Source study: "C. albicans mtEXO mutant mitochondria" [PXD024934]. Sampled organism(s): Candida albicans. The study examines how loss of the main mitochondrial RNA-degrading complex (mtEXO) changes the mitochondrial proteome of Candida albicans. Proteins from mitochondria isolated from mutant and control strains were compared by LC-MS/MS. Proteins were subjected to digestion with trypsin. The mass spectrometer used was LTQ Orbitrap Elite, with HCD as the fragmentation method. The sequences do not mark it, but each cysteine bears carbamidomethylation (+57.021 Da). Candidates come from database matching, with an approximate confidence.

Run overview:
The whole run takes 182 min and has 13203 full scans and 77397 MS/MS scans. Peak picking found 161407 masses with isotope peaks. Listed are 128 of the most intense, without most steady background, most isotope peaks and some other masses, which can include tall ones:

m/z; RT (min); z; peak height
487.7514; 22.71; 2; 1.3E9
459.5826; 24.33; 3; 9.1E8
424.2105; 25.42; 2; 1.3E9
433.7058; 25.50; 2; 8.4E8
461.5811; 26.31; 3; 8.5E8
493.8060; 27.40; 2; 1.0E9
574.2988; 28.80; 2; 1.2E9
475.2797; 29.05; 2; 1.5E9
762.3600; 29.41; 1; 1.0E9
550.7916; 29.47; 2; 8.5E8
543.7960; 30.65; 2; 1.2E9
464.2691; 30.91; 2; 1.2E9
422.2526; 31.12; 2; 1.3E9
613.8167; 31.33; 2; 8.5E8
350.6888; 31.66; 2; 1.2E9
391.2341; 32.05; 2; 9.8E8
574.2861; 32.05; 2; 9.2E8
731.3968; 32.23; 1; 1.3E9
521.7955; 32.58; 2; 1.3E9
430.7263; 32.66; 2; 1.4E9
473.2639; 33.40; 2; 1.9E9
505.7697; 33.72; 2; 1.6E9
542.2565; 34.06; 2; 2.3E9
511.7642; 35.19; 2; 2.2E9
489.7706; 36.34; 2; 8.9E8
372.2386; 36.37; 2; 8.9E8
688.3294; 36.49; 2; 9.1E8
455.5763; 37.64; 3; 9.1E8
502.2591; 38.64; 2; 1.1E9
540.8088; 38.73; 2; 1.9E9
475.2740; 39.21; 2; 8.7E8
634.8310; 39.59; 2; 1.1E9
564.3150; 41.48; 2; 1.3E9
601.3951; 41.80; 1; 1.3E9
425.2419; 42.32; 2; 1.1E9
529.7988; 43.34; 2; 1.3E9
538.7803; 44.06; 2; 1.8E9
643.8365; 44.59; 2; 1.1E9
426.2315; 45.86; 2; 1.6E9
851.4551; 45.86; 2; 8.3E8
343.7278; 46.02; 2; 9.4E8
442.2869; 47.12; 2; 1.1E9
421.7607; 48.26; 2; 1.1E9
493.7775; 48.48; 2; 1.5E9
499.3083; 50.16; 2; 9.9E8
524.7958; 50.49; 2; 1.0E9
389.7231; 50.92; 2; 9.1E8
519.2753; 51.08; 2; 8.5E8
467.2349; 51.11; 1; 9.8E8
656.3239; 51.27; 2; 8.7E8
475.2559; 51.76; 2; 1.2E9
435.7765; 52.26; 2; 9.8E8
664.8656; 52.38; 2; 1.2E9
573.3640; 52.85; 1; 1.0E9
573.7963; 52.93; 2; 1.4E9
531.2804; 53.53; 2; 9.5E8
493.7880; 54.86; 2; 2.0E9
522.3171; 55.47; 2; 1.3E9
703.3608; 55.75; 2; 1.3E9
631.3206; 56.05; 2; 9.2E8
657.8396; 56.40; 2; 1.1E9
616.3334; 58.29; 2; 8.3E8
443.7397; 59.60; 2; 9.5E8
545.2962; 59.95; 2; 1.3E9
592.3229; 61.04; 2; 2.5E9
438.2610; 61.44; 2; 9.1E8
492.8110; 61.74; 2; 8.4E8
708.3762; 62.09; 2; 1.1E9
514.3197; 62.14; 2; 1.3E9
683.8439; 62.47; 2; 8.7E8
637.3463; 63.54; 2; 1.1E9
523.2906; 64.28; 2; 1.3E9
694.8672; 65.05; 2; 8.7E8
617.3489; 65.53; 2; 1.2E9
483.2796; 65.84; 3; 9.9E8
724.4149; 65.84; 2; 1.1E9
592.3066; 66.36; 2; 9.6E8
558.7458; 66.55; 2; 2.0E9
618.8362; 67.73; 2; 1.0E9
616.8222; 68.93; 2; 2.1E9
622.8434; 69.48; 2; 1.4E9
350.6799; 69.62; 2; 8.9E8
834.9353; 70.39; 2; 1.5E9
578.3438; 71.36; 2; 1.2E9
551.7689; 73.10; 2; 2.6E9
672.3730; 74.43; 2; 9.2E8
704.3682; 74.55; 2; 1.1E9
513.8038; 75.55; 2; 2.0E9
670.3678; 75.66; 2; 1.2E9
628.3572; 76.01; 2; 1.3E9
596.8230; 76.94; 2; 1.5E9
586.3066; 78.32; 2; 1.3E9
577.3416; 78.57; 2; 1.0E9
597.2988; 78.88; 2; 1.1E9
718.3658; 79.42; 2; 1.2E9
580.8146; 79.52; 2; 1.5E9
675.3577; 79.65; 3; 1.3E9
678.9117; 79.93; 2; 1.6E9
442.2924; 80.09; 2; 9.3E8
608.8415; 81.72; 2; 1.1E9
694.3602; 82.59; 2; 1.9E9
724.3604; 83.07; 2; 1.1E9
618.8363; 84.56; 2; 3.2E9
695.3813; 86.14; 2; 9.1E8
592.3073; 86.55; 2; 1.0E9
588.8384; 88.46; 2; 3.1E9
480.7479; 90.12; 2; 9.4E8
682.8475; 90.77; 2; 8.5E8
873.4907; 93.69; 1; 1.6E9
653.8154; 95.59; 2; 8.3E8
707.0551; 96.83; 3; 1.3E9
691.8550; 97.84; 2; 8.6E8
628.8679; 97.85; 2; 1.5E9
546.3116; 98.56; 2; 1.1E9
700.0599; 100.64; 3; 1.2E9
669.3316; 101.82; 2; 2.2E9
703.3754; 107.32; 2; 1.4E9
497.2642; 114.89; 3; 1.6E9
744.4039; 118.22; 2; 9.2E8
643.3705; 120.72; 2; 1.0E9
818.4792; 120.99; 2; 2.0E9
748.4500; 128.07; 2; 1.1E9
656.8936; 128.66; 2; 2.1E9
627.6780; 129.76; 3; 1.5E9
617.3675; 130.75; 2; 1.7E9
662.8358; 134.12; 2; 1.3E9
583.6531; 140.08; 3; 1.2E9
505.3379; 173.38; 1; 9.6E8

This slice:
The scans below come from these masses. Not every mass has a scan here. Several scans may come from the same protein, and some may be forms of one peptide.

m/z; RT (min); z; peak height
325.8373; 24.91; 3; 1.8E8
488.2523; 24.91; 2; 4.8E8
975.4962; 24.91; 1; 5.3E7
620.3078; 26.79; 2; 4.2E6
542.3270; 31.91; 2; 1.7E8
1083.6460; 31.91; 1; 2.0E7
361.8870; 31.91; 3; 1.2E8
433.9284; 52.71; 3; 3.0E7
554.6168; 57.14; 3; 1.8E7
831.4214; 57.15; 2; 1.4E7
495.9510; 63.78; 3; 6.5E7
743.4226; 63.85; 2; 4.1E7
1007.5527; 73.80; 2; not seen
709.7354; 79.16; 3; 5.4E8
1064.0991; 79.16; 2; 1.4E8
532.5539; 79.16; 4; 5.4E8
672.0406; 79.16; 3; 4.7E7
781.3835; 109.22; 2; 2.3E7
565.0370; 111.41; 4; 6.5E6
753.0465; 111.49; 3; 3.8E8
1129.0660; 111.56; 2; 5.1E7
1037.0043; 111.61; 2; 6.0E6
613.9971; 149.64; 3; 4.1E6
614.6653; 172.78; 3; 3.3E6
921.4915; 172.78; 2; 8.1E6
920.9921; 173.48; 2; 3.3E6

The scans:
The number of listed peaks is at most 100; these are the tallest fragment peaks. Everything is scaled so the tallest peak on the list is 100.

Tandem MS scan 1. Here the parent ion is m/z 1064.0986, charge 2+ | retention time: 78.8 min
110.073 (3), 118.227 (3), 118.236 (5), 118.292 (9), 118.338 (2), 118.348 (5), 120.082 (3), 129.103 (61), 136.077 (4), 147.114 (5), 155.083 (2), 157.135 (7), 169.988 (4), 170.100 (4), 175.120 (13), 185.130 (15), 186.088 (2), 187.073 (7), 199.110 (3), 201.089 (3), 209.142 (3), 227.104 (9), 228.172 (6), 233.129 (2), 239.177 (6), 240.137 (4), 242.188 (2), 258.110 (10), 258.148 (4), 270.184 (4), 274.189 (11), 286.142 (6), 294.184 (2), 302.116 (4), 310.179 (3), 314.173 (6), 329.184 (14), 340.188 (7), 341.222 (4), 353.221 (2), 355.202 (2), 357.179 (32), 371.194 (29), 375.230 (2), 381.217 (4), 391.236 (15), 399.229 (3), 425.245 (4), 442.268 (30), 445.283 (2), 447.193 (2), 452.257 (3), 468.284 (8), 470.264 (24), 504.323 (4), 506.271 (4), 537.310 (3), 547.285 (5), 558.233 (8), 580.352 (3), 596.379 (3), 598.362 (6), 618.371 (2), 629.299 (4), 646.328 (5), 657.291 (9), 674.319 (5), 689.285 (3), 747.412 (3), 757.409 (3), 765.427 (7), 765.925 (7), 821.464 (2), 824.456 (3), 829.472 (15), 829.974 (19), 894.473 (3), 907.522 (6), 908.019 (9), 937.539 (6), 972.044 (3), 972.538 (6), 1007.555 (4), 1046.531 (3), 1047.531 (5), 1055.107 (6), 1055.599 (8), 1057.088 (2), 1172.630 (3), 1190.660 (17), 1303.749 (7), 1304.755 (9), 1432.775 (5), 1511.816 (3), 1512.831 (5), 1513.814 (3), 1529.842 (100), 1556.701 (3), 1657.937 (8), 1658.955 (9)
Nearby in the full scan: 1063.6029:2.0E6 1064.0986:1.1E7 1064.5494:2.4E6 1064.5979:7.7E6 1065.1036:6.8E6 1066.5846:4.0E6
Match: IAEGVKPEIKPASFLGSEVR (99%)
Source protein: Cytochrome b-c1 complex reductase subunit, mitochondrial (COR1, A0A1D8PP59)
Labelled peaks:
120.082,immonium F
157.135,a2
175.120,y1
185.130,b2
187.073,internal EG
199.110,internal PE-CO
201.089,internal AE
227.104,internal PE
228.172,internal VK
240.137,internal LGS-H2O
242.188,internal IK
258.110,internal AEG
258.148,internal LGS
274.189,y2
286.142,internal EGV
314.173,b3
340.188,internal PEI
355.202,internal KPE
357.179,internal AEGV
371.194,b4
442.268,a5
452.257,b5-H2O
468.284,internal KPEI
470.264,b5
547.285,y5
580.352,b6-H2O
598.362,b6
765.427,y14 2+
765.925,y14 2+ M+1
824.456,b8
829.472,y15 2+
829.974,y15 2+ M+1
894.473,y8
907.522,y17 2+
908.019,y17 2+ M+1
937.539,b9
972.044,y18 2+
972.538,y18 2+ M+1
1007.555,y19 2+
1190.660,y11
1303.749,y12
1304.755,y12 M+1
1432.775,y13
1511.816,y14-H2O
1512.831,y14-H2O M+1
1529.842,y14
1657.937,y15

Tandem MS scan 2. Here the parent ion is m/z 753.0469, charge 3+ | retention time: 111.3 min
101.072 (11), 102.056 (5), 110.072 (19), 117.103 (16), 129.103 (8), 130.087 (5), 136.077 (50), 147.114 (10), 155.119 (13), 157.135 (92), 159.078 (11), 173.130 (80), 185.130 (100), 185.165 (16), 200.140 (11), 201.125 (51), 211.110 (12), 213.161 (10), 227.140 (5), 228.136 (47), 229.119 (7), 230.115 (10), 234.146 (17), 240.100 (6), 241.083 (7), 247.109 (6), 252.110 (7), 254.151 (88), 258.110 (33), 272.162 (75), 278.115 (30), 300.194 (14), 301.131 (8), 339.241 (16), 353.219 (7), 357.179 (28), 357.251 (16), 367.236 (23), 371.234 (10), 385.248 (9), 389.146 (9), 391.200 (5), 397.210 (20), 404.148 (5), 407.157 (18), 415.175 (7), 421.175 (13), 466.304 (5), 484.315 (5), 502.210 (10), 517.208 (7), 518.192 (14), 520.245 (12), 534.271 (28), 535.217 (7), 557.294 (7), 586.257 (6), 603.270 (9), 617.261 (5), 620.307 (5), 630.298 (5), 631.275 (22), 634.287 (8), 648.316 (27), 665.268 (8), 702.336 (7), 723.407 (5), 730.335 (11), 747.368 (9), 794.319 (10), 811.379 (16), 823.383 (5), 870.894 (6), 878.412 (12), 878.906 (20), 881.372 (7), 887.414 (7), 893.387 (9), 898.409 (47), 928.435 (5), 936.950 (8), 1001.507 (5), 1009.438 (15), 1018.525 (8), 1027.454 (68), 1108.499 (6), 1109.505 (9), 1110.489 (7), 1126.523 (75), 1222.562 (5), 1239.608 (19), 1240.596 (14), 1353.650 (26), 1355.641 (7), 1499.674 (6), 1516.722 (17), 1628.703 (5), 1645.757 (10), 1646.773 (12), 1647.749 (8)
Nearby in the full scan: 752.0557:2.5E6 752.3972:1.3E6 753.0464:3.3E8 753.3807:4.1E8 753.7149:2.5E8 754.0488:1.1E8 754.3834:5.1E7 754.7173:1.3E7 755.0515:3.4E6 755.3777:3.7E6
Match: LASIVQEYNIVESYNHYSK (99%)
Source protein: Cytochrome b-c1 complex reductase subunit, mitochondrial (COR1, A0A1D8PP59)
Labelled peaks:
101.072,immonium Q
102.056,immonium E
110.072,immonium H
129.103,y1-H2O
130.087,y1-NH3
136.077,immonium Y
147.114,y1
157.135,a2
159.078,internal AS
173.130,internal SI-CO
185.130,b2
185.165,internal IV-CO
200.140,internal VQ-CO
201.125,internal SI
211.110,internal VE-H2O
213.161,internal IV
228.136,internal VQ
229.119,internal VE
230.115,internal QE-CO
234.146,y2
240.100,internal QE-H2O
252.110,internal NH
254.151,b3-H2O
258.110,internal QE
272.162,b3
278.115,internal YN
300.194,internal SIV
301.131,internal HY
357.179,internal VQE
357.251,a4
367.236,b4-H2O
371.234,internal ASIV
385.248,b4
389.146,internal EYN-H2O
391.200,internal YNI
397.210,y3
407.157,internal EYN
415.175,internal YNH
421.175,internal QEY
466.304,b5-H2O
484.315,b5
502.210,internal SYNH
520.245,internal VQEY
534.271,y4
535.217,internal QEYN
620.307,y10 2+
630.298,y5-H2O
648.316,y5
723.407,b7-H2O
747.368,precursor-NH3 3+
811.379,y6
823.383,y13 2+
878.412,y14-H2O 2+
878.906,y14-NH3 2+
887.414,y14 2+
898.409,y7
928.435,y15-NH3 2+
936.950,y15 2+
1001.507,b9-NH3
1009.438,y8-H2O
1018.525,b9
1027.454,y8
1109.505,y9-NH3
1126.523,y9
1239.608,y10
1353.650,y11
1516.722,y12
1645.757,y13
1646.773,y13 M+1

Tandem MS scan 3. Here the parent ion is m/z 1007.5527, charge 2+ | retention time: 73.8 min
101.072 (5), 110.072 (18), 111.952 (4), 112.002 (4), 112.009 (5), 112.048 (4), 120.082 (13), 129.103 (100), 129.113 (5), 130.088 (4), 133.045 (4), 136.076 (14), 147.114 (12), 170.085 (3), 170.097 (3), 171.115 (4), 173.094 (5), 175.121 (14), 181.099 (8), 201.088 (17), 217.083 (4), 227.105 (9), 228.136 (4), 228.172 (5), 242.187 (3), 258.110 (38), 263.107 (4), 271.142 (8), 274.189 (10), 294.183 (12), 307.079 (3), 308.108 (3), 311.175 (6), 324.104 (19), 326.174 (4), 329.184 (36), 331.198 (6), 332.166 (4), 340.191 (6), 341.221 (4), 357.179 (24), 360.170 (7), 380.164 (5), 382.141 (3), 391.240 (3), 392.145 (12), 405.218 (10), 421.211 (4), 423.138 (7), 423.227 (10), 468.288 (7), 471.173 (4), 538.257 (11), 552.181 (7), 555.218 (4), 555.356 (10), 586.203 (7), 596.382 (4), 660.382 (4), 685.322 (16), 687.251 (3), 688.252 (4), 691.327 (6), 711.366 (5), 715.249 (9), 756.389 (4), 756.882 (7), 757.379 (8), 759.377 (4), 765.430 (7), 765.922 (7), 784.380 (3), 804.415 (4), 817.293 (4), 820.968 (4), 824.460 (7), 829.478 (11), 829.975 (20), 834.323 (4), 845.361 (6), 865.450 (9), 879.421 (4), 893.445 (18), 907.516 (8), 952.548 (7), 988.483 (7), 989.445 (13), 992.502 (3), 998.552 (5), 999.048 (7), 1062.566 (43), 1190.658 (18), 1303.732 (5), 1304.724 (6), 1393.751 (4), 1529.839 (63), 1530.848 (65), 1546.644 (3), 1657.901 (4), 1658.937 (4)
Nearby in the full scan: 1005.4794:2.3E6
Relative to scan 1, the neutral mass is about 113.09 Da lighter. Recurring here: that scan's y1, y2, y11, y12, y14, y14 2+, y15 2+ and y17 2+. Moved by the same mass: scan 1's b3 to 201.088 (b2 here), b4 to 258.110 (b3 here), b5 to 357.179 (b4 here), b8 to 711.366 (b7 here), b9 to 824.460 (b8 here).
Match: AEGVKPEIKPASFLGSEVR (99%)
Source protein: Cytochrome b-c1 complex reductase subunit, mitochondrial (COR1, A0A1D8PP59)
Labelled peaks:
120.082,immonium F
173.094,a2
175.121,y1
201.088,b2
258.110,b3
274.189,y2
329.184,a4
340.191,internal PEI
357.179,b4
405.218,internal SFLG
468.288,internal KPEI
660.382,y6
711.366,b7
765.430,y14 2+
820.968,y15-NH3 2+
824.460,b8
829.478,y15 2+
829.975,y15 2+ M+1
907.516,y17 2+
952.548,b9
998.552,precursor-H2O 2+
999.048,precursor-NH3 2+
1062.566,y10
1190.658,y11
1303.732,y12
1304.724,y12 M+1
1529.839,y14
1530.848,y14 M+1

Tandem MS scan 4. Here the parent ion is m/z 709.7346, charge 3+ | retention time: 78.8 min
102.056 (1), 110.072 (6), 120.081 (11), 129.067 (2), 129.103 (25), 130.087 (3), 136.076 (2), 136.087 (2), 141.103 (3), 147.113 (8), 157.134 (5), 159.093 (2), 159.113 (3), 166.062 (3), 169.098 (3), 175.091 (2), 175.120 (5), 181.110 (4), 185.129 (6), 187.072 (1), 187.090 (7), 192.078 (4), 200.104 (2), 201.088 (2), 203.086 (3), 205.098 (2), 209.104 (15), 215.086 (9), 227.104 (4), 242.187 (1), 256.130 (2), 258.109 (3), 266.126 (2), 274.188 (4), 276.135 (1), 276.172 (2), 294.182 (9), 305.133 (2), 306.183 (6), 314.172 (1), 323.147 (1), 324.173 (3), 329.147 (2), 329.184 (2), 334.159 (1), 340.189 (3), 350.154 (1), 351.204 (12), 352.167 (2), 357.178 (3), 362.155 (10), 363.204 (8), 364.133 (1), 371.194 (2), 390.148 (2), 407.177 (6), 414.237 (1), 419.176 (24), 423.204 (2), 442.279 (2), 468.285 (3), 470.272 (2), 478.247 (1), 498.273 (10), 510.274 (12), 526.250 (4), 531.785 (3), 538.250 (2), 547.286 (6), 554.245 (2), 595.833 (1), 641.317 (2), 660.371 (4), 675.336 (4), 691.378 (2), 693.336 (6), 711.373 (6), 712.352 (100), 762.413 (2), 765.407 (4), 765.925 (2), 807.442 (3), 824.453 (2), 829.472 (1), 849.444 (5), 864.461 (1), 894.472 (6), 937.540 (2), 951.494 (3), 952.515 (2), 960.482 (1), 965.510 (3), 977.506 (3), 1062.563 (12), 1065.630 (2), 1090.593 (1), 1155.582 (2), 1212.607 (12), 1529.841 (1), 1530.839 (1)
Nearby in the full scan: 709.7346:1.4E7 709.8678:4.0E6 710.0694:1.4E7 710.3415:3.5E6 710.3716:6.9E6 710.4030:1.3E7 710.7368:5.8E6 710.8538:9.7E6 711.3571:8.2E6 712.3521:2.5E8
The same neutral mass as scan 1, in a different charge state and at about the same time. Shared peaks include that scan's b8, b9, y1, y2, y5, y8, y14 and y15 2+.
Match: IAEGVKPEIKPASFLGSEVR (99%)
Source protein: Cytochrome b-c1 complex reductase subunit, mitochondrial (COR1, A0A1D8PP59)
Labelled peaks:
102.056,immonium E
120.081,immonium F
157.134,a2
175.120,y1
185.129,b2
274.188,y2
314.172,b3
371.194,b4
531.785,y10 2+
547.286,y5
595.833,y11 2+
660.371,y6
807.442,y7
824.453,b8
829.472,y15 2+
894.472,y8
937.540,b9
965.510,y9
1062.563,y10
1065.630,b10
1529.841,y14
1530.839,y14 M+1

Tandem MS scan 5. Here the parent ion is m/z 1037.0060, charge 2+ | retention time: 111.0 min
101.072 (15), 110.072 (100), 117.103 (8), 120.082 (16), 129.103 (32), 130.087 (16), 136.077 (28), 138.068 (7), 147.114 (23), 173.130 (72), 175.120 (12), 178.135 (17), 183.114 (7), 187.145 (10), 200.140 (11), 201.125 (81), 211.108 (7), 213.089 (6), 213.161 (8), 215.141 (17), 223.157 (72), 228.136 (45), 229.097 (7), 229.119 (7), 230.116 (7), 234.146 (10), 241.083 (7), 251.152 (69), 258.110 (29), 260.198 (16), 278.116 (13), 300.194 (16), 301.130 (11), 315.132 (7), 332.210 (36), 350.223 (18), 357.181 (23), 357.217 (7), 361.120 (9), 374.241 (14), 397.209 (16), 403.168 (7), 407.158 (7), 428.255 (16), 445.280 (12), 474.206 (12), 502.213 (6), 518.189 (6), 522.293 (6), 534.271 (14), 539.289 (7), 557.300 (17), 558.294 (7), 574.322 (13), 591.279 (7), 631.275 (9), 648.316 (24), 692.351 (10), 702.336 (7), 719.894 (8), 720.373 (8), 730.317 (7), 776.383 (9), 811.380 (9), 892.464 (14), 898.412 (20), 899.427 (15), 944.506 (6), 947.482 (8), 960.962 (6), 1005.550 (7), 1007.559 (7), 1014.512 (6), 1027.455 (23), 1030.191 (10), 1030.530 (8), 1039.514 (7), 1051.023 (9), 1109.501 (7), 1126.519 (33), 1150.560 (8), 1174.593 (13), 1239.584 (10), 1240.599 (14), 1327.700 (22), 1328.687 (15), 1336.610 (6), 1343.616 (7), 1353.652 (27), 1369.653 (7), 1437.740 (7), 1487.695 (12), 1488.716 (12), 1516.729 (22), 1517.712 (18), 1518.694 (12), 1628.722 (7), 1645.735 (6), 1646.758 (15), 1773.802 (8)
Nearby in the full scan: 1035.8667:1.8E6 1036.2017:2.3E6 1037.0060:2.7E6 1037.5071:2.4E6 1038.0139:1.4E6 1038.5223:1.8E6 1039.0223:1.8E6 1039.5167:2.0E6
Compared with scan 2, the neutral mass is about 184.12 Da lighter. The peaks in common include that scan's y4, y5, y6, y7, y8, y9, y11 and y12. Shifted by that mass: that scan's b4 to 201.125 (b2 here), b5 to 300.194 (b3 here).
Match: SIVQEYNIVESYNHYSK (99%)
Source protein: Cytochrome b-c1 complex reductase subunit, mitochondrial (COR1, A0A1D8PP59)
Labelled peaks:
101.072,immonium Q
110.072,immonium H
129.103,y1-H2O
130.087,y1-NH3
136.077,immonium Y
147.114,y1
173.130,a2
183.114,b2-H2O
200.140,internal VQ-CO
201.125,b2
211.108,internal VE-H2O
213.161,internal IV
228.136,internal VQ
229.119,internal VE
230.116,internal QE-CO
234.146,y2
258.110,internal QE
278.116,internal YN
300.194,b3
301.130,internal HY
357.181,internal VQE
397.209,y3
407.158,internal EYN
428.255,b4
534.271,y4
539.289,b5-H2O
557.300,b5
648.316,y5
811.380,y6
898.412,y7
947.482,b8
1027.455,y8
1109.501,y9-NH3
1126.519,y9
1353.652,y11
1516.729,y12
1628.722,y13-NH3
1773.802,y14

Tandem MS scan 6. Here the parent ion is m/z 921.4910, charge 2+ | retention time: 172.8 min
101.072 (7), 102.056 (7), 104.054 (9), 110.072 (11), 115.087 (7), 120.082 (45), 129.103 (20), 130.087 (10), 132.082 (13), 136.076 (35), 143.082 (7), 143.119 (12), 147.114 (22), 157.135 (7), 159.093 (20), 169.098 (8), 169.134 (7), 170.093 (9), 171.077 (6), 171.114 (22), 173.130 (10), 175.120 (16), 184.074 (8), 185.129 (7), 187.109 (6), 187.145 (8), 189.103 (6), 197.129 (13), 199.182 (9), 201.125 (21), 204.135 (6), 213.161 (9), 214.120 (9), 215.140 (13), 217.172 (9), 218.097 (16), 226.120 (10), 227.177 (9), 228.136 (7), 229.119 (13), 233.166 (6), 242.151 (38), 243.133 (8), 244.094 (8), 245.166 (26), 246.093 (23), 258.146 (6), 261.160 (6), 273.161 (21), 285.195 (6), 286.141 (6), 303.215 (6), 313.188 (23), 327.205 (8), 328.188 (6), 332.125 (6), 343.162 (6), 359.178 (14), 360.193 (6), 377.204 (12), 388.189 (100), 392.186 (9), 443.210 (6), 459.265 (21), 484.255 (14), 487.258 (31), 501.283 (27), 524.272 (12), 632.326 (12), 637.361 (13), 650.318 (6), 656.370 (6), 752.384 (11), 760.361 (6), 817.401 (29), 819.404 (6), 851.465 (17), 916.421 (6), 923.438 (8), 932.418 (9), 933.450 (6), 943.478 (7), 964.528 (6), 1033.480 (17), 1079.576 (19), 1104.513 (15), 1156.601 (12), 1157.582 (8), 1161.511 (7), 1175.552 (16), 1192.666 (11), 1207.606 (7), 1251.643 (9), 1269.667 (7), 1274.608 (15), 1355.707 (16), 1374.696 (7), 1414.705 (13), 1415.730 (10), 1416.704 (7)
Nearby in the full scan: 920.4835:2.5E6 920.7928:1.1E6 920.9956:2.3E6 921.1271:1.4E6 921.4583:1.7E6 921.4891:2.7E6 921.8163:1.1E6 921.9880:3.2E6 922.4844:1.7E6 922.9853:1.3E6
Match: VAAAIYGDFYLHSTIAK with an M+2 precursor (99%)
Source protein: Cytochrome b-c1 complex reductase subunit, mitochondrial (COR1, A0A1D8PP59)
Labelled peaks:
110.072,immonium H
120.082,immonium F
129.103,y1-H2O
130.087,y1-NH3
136.076,immonium Y
143.119,a2
147.114,y1
171.114,b2
201.125,y2-NH3
214.120,internal AAA
242.151,b3
285.195,a4
313.188,b4
327.205,internal AAAI
656.370,y6
1251.643,y11
1414.705,y12

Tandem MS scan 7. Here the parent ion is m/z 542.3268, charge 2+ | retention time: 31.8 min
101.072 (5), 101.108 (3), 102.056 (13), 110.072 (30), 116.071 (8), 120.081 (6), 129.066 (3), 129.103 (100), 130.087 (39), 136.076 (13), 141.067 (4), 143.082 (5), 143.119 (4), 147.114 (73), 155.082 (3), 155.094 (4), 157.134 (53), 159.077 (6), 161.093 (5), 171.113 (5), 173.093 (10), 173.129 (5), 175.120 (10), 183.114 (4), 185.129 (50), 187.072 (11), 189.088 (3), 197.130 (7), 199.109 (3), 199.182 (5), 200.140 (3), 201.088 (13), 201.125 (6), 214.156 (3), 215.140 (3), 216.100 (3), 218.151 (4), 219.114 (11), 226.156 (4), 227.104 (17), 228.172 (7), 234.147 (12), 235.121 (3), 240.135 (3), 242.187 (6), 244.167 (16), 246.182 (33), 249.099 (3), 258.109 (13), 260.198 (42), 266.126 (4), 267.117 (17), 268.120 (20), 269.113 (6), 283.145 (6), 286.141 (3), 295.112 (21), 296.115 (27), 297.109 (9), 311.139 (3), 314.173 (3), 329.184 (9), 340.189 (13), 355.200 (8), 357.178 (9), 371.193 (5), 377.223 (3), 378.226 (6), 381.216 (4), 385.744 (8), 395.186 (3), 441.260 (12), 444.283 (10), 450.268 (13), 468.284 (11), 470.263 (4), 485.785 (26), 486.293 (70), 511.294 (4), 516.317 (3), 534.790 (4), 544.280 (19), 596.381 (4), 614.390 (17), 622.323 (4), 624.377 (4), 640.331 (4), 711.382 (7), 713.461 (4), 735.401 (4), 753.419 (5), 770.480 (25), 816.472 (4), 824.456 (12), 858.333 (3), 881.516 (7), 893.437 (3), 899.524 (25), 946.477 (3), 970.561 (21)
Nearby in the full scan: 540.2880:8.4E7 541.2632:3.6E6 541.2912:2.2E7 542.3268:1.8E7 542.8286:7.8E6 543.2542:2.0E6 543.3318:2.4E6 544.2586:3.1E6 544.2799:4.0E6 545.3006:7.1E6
Relative to scan 4, the neutral mass is about 1043.54 Da lighter. Recurring here: scan 4's b2, b3, b4 and b8. Moved by the same mass: scan 4's y14 to 486.293 (y4 here).
Match: IAEGVKPEIK (99%)
Source protein: Cytochrome b-c1 complex reductase subunit, mitochondrial (COR1, A0A1D8PP59)
Labelled peaks:
101.108,immonium K
102.056,immonium E
129.103,y1-H2O
130.087,y1-NH3
147.114,y1
157.134,a2
159.077,internal EG-CO
173.093,internal AE-CO
185.129,b2
187.072,internal EG
199.109,internal PE-CO
201.088,internal AE
226.156,internal KP
227.104,internal PE
228.172,internal VK
242.187,y2-H2O
258.109,internal AEG
260.198,y2
286.141,internal EGV
314.173,b3
340.189,internal PEI
355.200,internal KPE
357.178,internal AEGV
371.193,b4
385.744,y7 2+
441.260,y8-H2O 2+
450.268,y8 2+
468.284,y4-H2O
470.263,b5
485.785,y9 2+
486.293,y4
596.381,y5-H2O
614.390,y5
713.461,y6
770.480,y7
824.456,b8
881.516,y8-H2O
899.524,y8
970.561,y9

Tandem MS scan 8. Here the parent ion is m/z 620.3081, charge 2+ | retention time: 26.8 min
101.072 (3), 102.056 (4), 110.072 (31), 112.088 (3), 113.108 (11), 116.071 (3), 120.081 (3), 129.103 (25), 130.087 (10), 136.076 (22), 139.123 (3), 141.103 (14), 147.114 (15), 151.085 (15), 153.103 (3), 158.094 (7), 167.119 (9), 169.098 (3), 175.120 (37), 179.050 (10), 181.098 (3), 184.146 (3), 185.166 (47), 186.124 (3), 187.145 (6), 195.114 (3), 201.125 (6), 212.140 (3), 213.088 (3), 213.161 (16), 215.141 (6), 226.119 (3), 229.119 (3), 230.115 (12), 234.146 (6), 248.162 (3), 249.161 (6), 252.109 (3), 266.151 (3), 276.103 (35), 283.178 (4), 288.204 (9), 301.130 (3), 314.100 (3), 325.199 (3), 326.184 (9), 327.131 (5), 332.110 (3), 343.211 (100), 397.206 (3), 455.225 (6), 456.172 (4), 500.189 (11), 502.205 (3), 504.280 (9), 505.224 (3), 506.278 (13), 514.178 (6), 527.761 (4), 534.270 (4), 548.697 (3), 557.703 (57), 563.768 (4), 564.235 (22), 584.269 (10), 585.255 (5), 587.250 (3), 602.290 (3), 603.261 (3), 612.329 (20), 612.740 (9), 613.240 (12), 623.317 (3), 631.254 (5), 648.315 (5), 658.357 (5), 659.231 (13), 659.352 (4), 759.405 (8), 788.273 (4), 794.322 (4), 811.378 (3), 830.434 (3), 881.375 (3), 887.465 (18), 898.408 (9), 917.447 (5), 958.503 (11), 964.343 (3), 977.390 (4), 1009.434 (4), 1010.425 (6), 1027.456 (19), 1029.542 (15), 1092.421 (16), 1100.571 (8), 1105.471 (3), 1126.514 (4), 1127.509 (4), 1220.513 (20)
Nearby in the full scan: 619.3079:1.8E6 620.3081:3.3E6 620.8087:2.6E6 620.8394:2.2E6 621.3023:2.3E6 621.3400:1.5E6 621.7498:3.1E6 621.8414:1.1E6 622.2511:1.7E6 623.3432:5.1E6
Compared with scan 5, this peptide measures about 833.40 Da lighter. The peaks in common include scan 5's y2, y3, y4, y5, y6, y7, y8 and y9.
Match: IVESYNHYSK (99%)
Source protein: Cytochrome b-c1 complex reductase subunit, mitochondrial (COR1, A0A1D8PP59)
Labelled peaks:
102.056,immonium E
110.072,immonium H
129.103,y1-H2O
130.087,y1-NH3
136.076,immonium Y
147.114,y1
185.166,a2
213.161,b2
234.146,y2
397.206,y3
502.205,internal SYNH
505.224,y8-H2O 2+
534.270,y4
563.768,y9 2+
648.315,y5
811.378,y6
881.375,y7-NH3
898.408,y7
1009.434,y8-H2O
1010.425,y8-NH3
1027.456,y8
1126.514,y9
1127.509,y9 M+1

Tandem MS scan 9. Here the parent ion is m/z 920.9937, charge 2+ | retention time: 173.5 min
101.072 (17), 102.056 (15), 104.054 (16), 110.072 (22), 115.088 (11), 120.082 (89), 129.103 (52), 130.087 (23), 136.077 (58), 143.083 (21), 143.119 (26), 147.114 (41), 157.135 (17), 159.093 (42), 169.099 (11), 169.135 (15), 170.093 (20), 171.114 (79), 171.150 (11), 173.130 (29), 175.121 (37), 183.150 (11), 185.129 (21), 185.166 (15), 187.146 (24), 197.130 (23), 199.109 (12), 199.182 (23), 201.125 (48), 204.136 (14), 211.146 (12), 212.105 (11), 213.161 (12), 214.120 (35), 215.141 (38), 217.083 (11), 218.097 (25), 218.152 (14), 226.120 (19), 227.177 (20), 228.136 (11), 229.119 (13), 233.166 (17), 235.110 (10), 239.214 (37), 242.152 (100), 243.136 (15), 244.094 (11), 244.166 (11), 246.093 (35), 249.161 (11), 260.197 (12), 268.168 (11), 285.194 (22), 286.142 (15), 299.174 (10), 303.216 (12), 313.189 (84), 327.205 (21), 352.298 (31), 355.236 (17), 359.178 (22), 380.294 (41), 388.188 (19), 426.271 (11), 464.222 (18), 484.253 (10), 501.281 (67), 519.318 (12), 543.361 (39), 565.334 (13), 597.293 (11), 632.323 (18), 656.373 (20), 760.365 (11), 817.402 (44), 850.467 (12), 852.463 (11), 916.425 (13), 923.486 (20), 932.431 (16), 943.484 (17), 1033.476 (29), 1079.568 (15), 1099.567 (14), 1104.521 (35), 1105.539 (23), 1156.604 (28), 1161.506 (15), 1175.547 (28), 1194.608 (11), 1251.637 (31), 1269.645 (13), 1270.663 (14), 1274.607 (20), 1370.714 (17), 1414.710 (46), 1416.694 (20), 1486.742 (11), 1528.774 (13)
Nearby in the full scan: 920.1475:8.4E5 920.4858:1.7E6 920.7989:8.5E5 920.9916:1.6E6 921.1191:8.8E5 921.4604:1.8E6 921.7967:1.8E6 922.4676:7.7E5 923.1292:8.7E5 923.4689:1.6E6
Match: VAAAIYGDFYLHSTIAK with an M+1 precursor (99%)
Source protein: Cytochrome b-c1 complex reductase subunit, mitochondrial (COR1, A0A1D8PP59)
Labelled peaks:
110.072,immonium H
120.082,immonium F
129.103,y1-H2O
130.087,y1-NH3
136.077,immonium Y
143.119,a2
147.114,y1
171.114,b2
201.125,y2-NH3
214.120,internal AAA
218.152,y2
242.152,b3
285.194,a4
313.189,b4
327.205,internal AAAI
426.271,b5
519.318,y5
656.373,y6
1194.608,y10
1251.637,y11
1414.710,y12

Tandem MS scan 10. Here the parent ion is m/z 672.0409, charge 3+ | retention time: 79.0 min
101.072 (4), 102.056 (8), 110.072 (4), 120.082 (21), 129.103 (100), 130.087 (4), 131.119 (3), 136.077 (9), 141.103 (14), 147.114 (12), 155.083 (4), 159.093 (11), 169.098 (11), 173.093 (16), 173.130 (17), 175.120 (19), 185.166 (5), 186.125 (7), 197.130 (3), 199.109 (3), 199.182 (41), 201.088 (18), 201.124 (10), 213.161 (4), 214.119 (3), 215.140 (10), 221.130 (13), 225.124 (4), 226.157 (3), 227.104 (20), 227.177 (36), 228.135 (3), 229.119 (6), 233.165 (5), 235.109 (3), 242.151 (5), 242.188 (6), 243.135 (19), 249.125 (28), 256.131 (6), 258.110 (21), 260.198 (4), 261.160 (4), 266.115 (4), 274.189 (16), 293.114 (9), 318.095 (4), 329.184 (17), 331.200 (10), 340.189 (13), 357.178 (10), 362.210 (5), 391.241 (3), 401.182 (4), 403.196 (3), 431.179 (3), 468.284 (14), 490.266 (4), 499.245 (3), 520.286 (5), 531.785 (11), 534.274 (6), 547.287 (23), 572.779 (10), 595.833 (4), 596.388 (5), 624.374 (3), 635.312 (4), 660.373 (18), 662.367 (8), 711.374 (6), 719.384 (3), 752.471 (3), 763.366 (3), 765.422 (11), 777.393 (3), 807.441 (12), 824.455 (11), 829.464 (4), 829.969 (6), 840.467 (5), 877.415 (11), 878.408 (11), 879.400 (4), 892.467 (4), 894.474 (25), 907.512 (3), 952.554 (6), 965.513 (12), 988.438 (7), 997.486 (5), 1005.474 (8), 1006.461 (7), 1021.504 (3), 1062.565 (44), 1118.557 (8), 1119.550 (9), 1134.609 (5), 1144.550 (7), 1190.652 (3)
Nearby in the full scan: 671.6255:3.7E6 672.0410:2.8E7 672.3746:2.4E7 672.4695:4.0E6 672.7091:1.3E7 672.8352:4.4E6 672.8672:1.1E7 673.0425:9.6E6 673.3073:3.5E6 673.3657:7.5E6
Same neutral mass as scan 3, in a different charge state, but 5 min later. Shared peaks include scan 3's y1, y2, y6, y10, y11, y14 2+, y15 2+ and y17 2+.
Match: AEGVKPEIKPASFLGSEVR (99%)
Source protein: Cytochrome b-c1 complex reductase subunit, mitochondrial (COR1, A0A1D8PP59)
Labelled peaks:
102.056,immonium E
120.082,immonium F
173.093,a2
175.120,y1
201.088,b2
256.131,internal PAS
258.110,b3
274.189,y2
329.184,a4
340.189,internal PEI
357.178,b4
468.284,internal KPEI
490.266,y4
531.785,y10 2+
547.287,y5
595.833,y11 2+
660.373,y6
711.374,b7
765.422,y14 2+
807.441,y7
824.455,b8
829.464,y15 2+
829.969,y15 2+ M+1
894.474,y8
907.512,y17 2+
952.554,b9
965.513,y9
1062.565,y10
1190.652,y11

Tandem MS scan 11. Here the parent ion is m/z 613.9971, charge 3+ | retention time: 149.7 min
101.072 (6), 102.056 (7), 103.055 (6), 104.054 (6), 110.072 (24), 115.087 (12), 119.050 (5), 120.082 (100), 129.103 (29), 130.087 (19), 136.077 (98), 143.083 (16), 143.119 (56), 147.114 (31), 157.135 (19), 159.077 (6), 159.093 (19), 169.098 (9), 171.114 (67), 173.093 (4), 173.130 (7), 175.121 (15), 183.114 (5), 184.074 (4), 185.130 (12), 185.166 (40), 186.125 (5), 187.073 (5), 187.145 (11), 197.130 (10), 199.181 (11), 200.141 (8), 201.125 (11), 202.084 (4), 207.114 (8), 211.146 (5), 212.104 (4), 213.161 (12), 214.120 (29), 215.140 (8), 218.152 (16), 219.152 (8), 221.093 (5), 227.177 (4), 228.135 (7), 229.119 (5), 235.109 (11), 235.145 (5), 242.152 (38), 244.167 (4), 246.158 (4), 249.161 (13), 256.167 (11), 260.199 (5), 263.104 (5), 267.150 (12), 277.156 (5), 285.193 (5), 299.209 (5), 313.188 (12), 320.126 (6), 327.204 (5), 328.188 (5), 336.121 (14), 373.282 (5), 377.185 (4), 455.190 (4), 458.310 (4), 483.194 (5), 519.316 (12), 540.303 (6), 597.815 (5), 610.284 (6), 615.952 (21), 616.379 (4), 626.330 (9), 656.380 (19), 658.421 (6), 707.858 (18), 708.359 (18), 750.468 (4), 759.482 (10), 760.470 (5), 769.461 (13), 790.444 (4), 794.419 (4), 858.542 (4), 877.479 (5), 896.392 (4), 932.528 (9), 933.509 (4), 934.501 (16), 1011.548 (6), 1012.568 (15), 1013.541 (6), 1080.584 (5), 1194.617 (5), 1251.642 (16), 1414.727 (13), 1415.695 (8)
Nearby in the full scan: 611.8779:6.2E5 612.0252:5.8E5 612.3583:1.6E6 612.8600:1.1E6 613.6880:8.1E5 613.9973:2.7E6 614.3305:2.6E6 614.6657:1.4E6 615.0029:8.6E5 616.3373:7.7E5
Match: VAAAIYGDFYLHSTIAK (99%)
Source protein: Cytochrome b-c1 complex reductase subunit, mitochondrial (COR1, A0A1D8PP59)
Labelled peaks:
110.072,immonium H
115.087,internal AA-CO
120.082,immonium F
129.103,y1-H2O
130.087,y1-NH3
136.077,immonium Y
143.083,internal AA
143.119,a2
147.114,y1
157.135,internal AI-CO
171.114,b2
185.130,internal AI
187.145,internal TI-CO
197.130,internal TI-H2O
200.141,y2-H2O
201.125,y2-NH3
214.120,internal AAA
215.140,internal TI
218.152,y2
221.093,internal YG
235.109,internal DF-CO
242.152,b3
249.161,internal IY-CO
256.167,internal AAI
263.104,internal DF
277.156,internal IY
285.193,a4
313.188,b4
320.126,internal GDF
327.204,internal AAAI
336.121,internal YGD
483.194,internal YGDF
519.316,y5
540.303,y9 2+
597.815,y10 2+
626.330,y11 2+
656.380,y6
707.858,y12 2+
708.359,y12 2+ M+1
769.461,y7
932.528,y8
1194.617,y10
1251.642,y11

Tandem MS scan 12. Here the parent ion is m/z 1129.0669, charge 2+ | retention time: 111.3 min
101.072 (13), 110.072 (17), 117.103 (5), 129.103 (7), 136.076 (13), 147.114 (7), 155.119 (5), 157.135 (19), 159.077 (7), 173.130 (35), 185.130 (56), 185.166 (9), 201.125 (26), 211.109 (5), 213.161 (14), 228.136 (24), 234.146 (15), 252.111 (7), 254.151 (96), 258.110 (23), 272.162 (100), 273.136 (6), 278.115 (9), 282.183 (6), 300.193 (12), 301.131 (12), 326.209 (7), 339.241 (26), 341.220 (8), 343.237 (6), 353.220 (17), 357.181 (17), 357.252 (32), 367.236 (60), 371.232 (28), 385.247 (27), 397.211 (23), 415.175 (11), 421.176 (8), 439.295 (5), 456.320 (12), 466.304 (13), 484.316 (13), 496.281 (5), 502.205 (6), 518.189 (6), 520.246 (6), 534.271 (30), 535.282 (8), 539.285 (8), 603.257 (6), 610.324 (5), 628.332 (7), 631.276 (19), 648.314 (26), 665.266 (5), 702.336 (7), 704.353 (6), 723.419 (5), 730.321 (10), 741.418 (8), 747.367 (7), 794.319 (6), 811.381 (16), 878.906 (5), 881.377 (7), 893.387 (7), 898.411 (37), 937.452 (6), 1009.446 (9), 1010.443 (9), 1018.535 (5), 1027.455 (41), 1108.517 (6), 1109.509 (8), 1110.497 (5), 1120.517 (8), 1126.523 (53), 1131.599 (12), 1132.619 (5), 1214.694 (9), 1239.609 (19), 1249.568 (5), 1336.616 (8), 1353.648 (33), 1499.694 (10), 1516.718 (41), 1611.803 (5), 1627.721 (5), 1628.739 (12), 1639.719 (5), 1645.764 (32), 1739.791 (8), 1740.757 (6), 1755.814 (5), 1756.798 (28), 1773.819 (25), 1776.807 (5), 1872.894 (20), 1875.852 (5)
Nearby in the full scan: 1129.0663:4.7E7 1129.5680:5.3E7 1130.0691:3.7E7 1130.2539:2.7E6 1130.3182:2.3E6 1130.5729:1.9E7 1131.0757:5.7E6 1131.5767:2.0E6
The same neutral mass as scan 2, in a different charge state and at about the same time. Shared peaks include that scan's y6, y7, y8, y9, y10, y11, y12 and y13.
Match: LASIVQEYNIVESYNHYSK (99%)
Source protein: Cytochrome b-c1 complex reductase subunit, mitochondrial (COR1, A0A1D8PP59)
Labelled peaks:
101.072,immonium Q
110.072,immonium H
129.103,y1-H2O
136.076,immonium Y
147.114,y1
157.135,a2
159.077,internal AS
173.130,internal SI-CO
185.130,b2
185.166,internal IV-CO
201.125,internal SI
213.161,internal IV
228.136,internal VQ
234.146,y2
252.111,internal NH
254.151,b3-H2O
258.110,internal QE
272.162,b3
273.136,internal HY-CO
278.115,internal YN
282.183,internal SIV-H2O
300.193,internal SIV
301.131,internal HY
341.220,internal IVQ
357.181,internal VQE
357.252,a4
367.236,b4-H2O
371.232,internal ASIV
385.247,b4
397.211,y3
415.175,internal YNH
421.176,internal QEY
456.320,a5
466.304,b5-H2O
484.316,b5
502.205,internal SYNH
520.246,internal VQEY
534.271,y4
648.314,y5
741.418,b7
811.381,y6
878.906,y14-NH3 2+
881.377,y7-NH3
898.411,y7
1009.446,y8-H2O
1010.443,y8-H2O M+1
1018.535,b9
1027.455,y8
1108.517,y9-H2O
1126.523,y9
1239.609,y10
1336.616,y11-NH3
1353.648,y11
1499.694,y12-NH3
1516.718,y12
1628.739,y13-NH3
1645.764,y13
1755.814,y14-H2O
1756.798,y14-NH3
1773.819,y14
1872.894,y15

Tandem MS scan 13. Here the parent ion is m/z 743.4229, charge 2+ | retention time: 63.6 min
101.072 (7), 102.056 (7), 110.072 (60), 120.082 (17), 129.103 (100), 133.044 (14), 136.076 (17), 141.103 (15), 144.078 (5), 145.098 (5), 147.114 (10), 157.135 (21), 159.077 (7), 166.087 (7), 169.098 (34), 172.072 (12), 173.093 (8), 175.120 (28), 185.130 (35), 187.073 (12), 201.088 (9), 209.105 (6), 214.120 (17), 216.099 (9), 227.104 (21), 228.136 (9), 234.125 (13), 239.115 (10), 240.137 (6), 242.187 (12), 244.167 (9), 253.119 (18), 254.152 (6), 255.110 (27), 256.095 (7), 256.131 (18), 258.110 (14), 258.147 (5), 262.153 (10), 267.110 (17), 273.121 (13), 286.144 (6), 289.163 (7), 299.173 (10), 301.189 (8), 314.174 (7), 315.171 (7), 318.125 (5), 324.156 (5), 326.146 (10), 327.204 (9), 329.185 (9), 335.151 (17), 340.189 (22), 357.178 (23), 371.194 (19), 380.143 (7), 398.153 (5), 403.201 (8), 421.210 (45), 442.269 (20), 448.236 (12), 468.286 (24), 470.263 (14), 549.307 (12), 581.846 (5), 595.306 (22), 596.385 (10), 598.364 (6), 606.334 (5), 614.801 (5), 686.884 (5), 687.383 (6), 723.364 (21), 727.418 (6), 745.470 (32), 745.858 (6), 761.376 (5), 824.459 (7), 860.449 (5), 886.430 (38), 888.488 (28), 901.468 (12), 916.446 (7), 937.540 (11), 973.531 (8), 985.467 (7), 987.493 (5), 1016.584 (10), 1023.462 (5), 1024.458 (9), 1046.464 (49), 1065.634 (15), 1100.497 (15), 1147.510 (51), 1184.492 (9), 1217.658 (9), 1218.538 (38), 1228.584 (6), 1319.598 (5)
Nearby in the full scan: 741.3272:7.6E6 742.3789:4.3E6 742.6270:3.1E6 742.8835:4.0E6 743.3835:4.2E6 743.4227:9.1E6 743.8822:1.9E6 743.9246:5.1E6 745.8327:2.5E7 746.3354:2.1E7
Compared with scan 7, this peptide measures about 402.19 Da heavier. Shared peaks include scan 7's b2, b3, b4, b5 and b8. Shifted by that mass, divided by the ion's charge: scan 7's y1 to 549.307 (y5 here), y4 to 888.488 (y8 here), y5 to 1016.584 (y9 here), y9 2+ to 686.884 (y13 2+ here).
Match: IAEGVKPEIKPASF (99%)
Source protein: Cytochrome b-c1 complex reductase subunit, mitochondrial (COR1, A0A1D8PP59)
Labelled peaks:
102.056,immonium E
120.082,immonium F
157.135,a2
166.087,y1
185.130,b2
253.119,y2
314.174,b3
324.156,y3
371.194,b4
403.201,y4-H2O
421.210,y4
442.269,a5
470.263,b5
549.307,y5
581.846,b11 2+
598.364,b6
686.884,y13 2+
687.383,y13 2+ M+1
824.459,b8
888.488,y8
937.540,b9
1016.584,y9
1065.634,b10

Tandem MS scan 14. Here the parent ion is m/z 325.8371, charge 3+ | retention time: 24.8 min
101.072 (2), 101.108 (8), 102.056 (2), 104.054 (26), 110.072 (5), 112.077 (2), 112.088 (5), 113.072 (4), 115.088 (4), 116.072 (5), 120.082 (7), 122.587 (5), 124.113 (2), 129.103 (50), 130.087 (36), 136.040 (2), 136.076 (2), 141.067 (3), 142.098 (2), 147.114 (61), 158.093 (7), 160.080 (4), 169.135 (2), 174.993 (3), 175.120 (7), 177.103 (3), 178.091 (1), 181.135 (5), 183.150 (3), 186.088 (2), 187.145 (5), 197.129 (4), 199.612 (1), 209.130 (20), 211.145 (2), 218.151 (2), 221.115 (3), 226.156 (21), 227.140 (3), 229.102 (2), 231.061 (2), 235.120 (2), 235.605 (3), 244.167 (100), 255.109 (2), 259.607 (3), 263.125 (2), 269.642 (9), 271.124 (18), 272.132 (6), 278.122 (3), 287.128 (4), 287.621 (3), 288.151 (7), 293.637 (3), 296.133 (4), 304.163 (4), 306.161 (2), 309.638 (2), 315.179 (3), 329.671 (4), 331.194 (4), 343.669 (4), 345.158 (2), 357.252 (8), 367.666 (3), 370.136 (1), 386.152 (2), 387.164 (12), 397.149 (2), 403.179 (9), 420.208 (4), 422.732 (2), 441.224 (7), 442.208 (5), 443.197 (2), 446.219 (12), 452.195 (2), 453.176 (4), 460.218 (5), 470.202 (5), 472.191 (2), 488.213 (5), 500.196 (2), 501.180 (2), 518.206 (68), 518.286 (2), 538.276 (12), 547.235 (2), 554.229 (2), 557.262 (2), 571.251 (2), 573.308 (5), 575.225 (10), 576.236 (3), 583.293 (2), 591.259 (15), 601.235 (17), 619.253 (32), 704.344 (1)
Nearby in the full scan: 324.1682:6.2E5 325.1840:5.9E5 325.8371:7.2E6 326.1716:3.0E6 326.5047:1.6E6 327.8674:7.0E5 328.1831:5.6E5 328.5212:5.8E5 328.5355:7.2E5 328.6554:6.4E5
Match: MRDDTLPK (99%)
Source protein: Cytochrome b-c1 complex reductase subunit, mitochondrial (COR1, A0A1D8PP59)
Labelled peaks:
101.108,immonium K
104.054,immonium M
112.088,immonium R-NH3
122.587,y2 2+
129.103,y1-H2O
130.087,y1-NH3
147.114,y1
183.150,internal LP-CO
211.145,internal LP
226.156,y2-H2O
227.140,y2-NH3
231.061,internal DD
244.167,y2
259.607,b4 2+
271.124,b2-NH3
288.151,b2
357.252,y3
386.152,b3-NH3
387.164,internal RDD
403.179,b3
422.732,y7 2+
488.213,internal RDDT
500.196,b4-H2O
501.180,b4-NH3
518.206,b4
591.259,a5
619.253,b5

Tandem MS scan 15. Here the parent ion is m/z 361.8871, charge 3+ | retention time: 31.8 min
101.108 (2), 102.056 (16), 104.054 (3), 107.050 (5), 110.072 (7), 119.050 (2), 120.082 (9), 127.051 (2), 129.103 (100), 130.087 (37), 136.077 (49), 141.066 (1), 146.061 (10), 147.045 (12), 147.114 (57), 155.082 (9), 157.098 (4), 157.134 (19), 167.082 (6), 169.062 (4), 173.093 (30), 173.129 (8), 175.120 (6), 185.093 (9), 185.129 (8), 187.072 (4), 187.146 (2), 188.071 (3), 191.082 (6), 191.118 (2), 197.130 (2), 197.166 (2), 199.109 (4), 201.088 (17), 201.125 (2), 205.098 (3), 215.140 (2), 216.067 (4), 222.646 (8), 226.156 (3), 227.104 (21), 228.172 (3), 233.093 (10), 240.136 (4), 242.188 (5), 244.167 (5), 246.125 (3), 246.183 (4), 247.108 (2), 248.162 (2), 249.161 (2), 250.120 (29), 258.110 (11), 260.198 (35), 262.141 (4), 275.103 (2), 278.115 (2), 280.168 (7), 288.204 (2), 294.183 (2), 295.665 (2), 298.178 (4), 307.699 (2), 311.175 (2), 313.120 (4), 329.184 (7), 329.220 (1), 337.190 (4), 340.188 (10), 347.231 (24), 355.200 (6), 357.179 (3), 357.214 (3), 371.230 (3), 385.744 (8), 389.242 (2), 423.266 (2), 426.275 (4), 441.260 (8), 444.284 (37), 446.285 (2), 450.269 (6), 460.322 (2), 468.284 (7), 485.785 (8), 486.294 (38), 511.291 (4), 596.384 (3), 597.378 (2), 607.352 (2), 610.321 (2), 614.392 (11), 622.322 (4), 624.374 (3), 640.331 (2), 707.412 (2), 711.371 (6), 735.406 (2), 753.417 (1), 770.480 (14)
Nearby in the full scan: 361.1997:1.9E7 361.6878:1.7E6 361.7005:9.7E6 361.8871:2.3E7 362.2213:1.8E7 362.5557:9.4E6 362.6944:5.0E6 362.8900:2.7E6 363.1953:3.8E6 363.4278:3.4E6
Same neutral mass as scan 7, at another charge and at about the same time. Shared peaks include that scan's y1, y2, y4, y5, y7, y7 2+, y8 2+ and y9 2+.
Match: IAEGVKPEIK (99%)
Source protein: Cytochrome b-c1 complex reductase subunit, mitochondrial (COR1, A0A1D8PP59)
Labelled peaks:
101.108,immonium K
102.056,immonium E
129.103,y1-H2O
130.087,y1-NH3
147.114,y1
157.134,a2
185.129,b2
242.188,y2-H2O
258.110,internal AEG
260.198,y2
307.699,y5 2+
337.190,internal KPE-H2O
340.188,internal PEI
355.200,internal KPE
357.179,internal AEGV
371.230,y3-H2O
385.744,y7 2+
389.242,y3
441.260,y8-H2O 2+
450.269,y8 2+
468.284,y4-H2O
485.785,y9 2+
486.294,y4
596.384,y5-H2O
614.392,y5
770.480,y7

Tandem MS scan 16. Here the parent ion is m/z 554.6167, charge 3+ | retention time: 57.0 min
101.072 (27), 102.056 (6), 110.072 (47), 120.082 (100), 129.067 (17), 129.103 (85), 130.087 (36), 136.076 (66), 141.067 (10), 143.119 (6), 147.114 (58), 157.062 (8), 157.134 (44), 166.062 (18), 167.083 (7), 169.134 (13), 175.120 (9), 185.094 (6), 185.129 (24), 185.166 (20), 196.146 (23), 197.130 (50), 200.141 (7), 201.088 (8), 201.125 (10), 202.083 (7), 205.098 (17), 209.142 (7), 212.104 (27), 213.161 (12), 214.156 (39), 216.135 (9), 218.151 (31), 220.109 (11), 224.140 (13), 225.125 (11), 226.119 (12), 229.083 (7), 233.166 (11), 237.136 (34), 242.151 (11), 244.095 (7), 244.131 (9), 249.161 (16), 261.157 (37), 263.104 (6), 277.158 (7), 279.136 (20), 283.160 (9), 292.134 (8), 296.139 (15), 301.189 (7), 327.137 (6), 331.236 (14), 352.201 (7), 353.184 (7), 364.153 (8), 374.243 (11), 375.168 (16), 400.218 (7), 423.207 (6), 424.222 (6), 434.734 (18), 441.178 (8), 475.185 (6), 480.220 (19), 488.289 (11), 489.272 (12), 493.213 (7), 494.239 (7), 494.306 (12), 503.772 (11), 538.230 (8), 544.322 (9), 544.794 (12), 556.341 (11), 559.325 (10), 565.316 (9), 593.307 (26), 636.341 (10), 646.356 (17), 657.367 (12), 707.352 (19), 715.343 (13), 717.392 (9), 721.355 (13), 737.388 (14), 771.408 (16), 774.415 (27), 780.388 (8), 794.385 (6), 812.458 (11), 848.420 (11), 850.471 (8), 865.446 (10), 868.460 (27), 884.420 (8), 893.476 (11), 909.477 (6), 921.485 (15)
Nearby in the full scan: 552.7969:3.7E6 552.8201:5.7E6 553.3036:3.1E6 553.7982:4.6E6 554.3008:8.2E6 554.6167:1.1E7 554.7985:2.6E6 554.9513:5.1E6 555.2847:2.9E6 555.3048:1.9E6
Match: VHGEGLNSPNYYLAK (99%)
Source protein: Cytochrome b-c1 complex reductase subunit, mitochondrial (COR1, A0A1D8PP59)
Labelled peaks:
102.056,immonium E
110.072,immonium H
129.103,y1-H2O
130.087,y1-NH3
136.076,immonium Y
147.114,y1
200.141,y2-H2O
201.125,y2-NH3
209.142,a2
212.104,b4 2+
218.151,y2
237.136,b2
244.095,internal GEG
331.236,y3
375.168,internal PNY
434.734,y7 2+
441.178,internal NYY
480.220,b5
494.239,b10-H2O 2+
538.230,internal PNYY
565.316,a6
593.307,b6
657.367,y5
707.352,b7
771.408,y6
794.385,b8
868.460,y7

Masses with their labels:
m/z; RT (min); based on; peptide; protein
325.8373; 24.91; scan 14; MRDDTLPK; COR1
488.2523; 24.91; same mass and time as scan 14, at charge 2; MRDDTLPK; COR1
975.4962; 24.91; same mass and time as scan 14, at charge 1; MRDDTLPK; COR1
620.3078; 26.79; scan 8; IVESYNHYSK; COR1
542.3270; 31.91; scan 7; IAEGVKPEIK; COR1
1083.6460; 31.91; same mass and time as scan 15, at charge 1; IAEGVKPEIK; COR1
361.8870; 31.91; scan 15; IAEGVKPEIK; COR1
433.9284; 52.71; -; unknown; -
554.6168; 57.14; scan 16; VHGEGLNSPNYYLAK; COR1
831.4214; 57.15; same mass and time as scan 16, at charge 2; VHGEGLNSPNYYLAK; COR1
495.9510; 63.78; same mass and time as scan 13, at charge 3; IAEGVKPEIKPASF; COR1
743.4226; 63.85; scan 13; IAEGVKPEIKPASF; COR1
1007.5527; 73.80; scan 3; AEGVKPEIKPASFLGSEVR; COR1
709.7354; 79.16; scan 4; IAEGVKPEIKPASFLGSEVR; COR1
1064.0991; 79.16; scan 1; IAEGVKPEIKPASFLGSEVR; COR1
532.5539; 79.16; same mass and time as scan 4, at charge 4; IAEGVKPEIKPASFLGSEVR; COR1
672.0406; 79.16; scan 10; AEGVKPEIKPASFLGSEVR; COR1
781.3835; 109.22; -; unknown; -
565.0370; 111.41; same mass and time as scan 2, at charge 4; LASIVQEYNIVESYNHYSK; COR1
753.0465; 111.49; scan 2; LASIVQEYNIVESYNHYSK; COR1
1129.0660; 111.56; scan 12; LASIVQEYNIVESYNHYSK; COR1
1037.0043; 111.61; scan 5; SIVQEYNIVESYNHYSK; COR1
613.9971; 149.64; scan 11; VAAAIYGDFYLHSTIAK; COR1
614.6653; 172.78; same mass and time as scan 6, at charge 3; VAAAIYGDFYLHSTIAK with an M+2 precursor; COR1
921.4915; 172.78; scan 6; VAAAIYGDFYLHSTIAK with an M+2 precursor; COR1
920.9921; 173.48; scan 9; VAAAIYGDFYLHSTIAK with an M+1 precursor; COR1

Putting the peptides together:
- Scans 1, 2, 3, 4, 5, 6, 7, 8, 9, 10, 11, 12, 13, 14, 15 and 16: 10 peptides of Cytochrome b-c1 complex reductase subunit, mitochondrial (COR1, A0A1D8PP59). These scans cover residues 215-242, 249-280 and 286-304 of its 439 residues.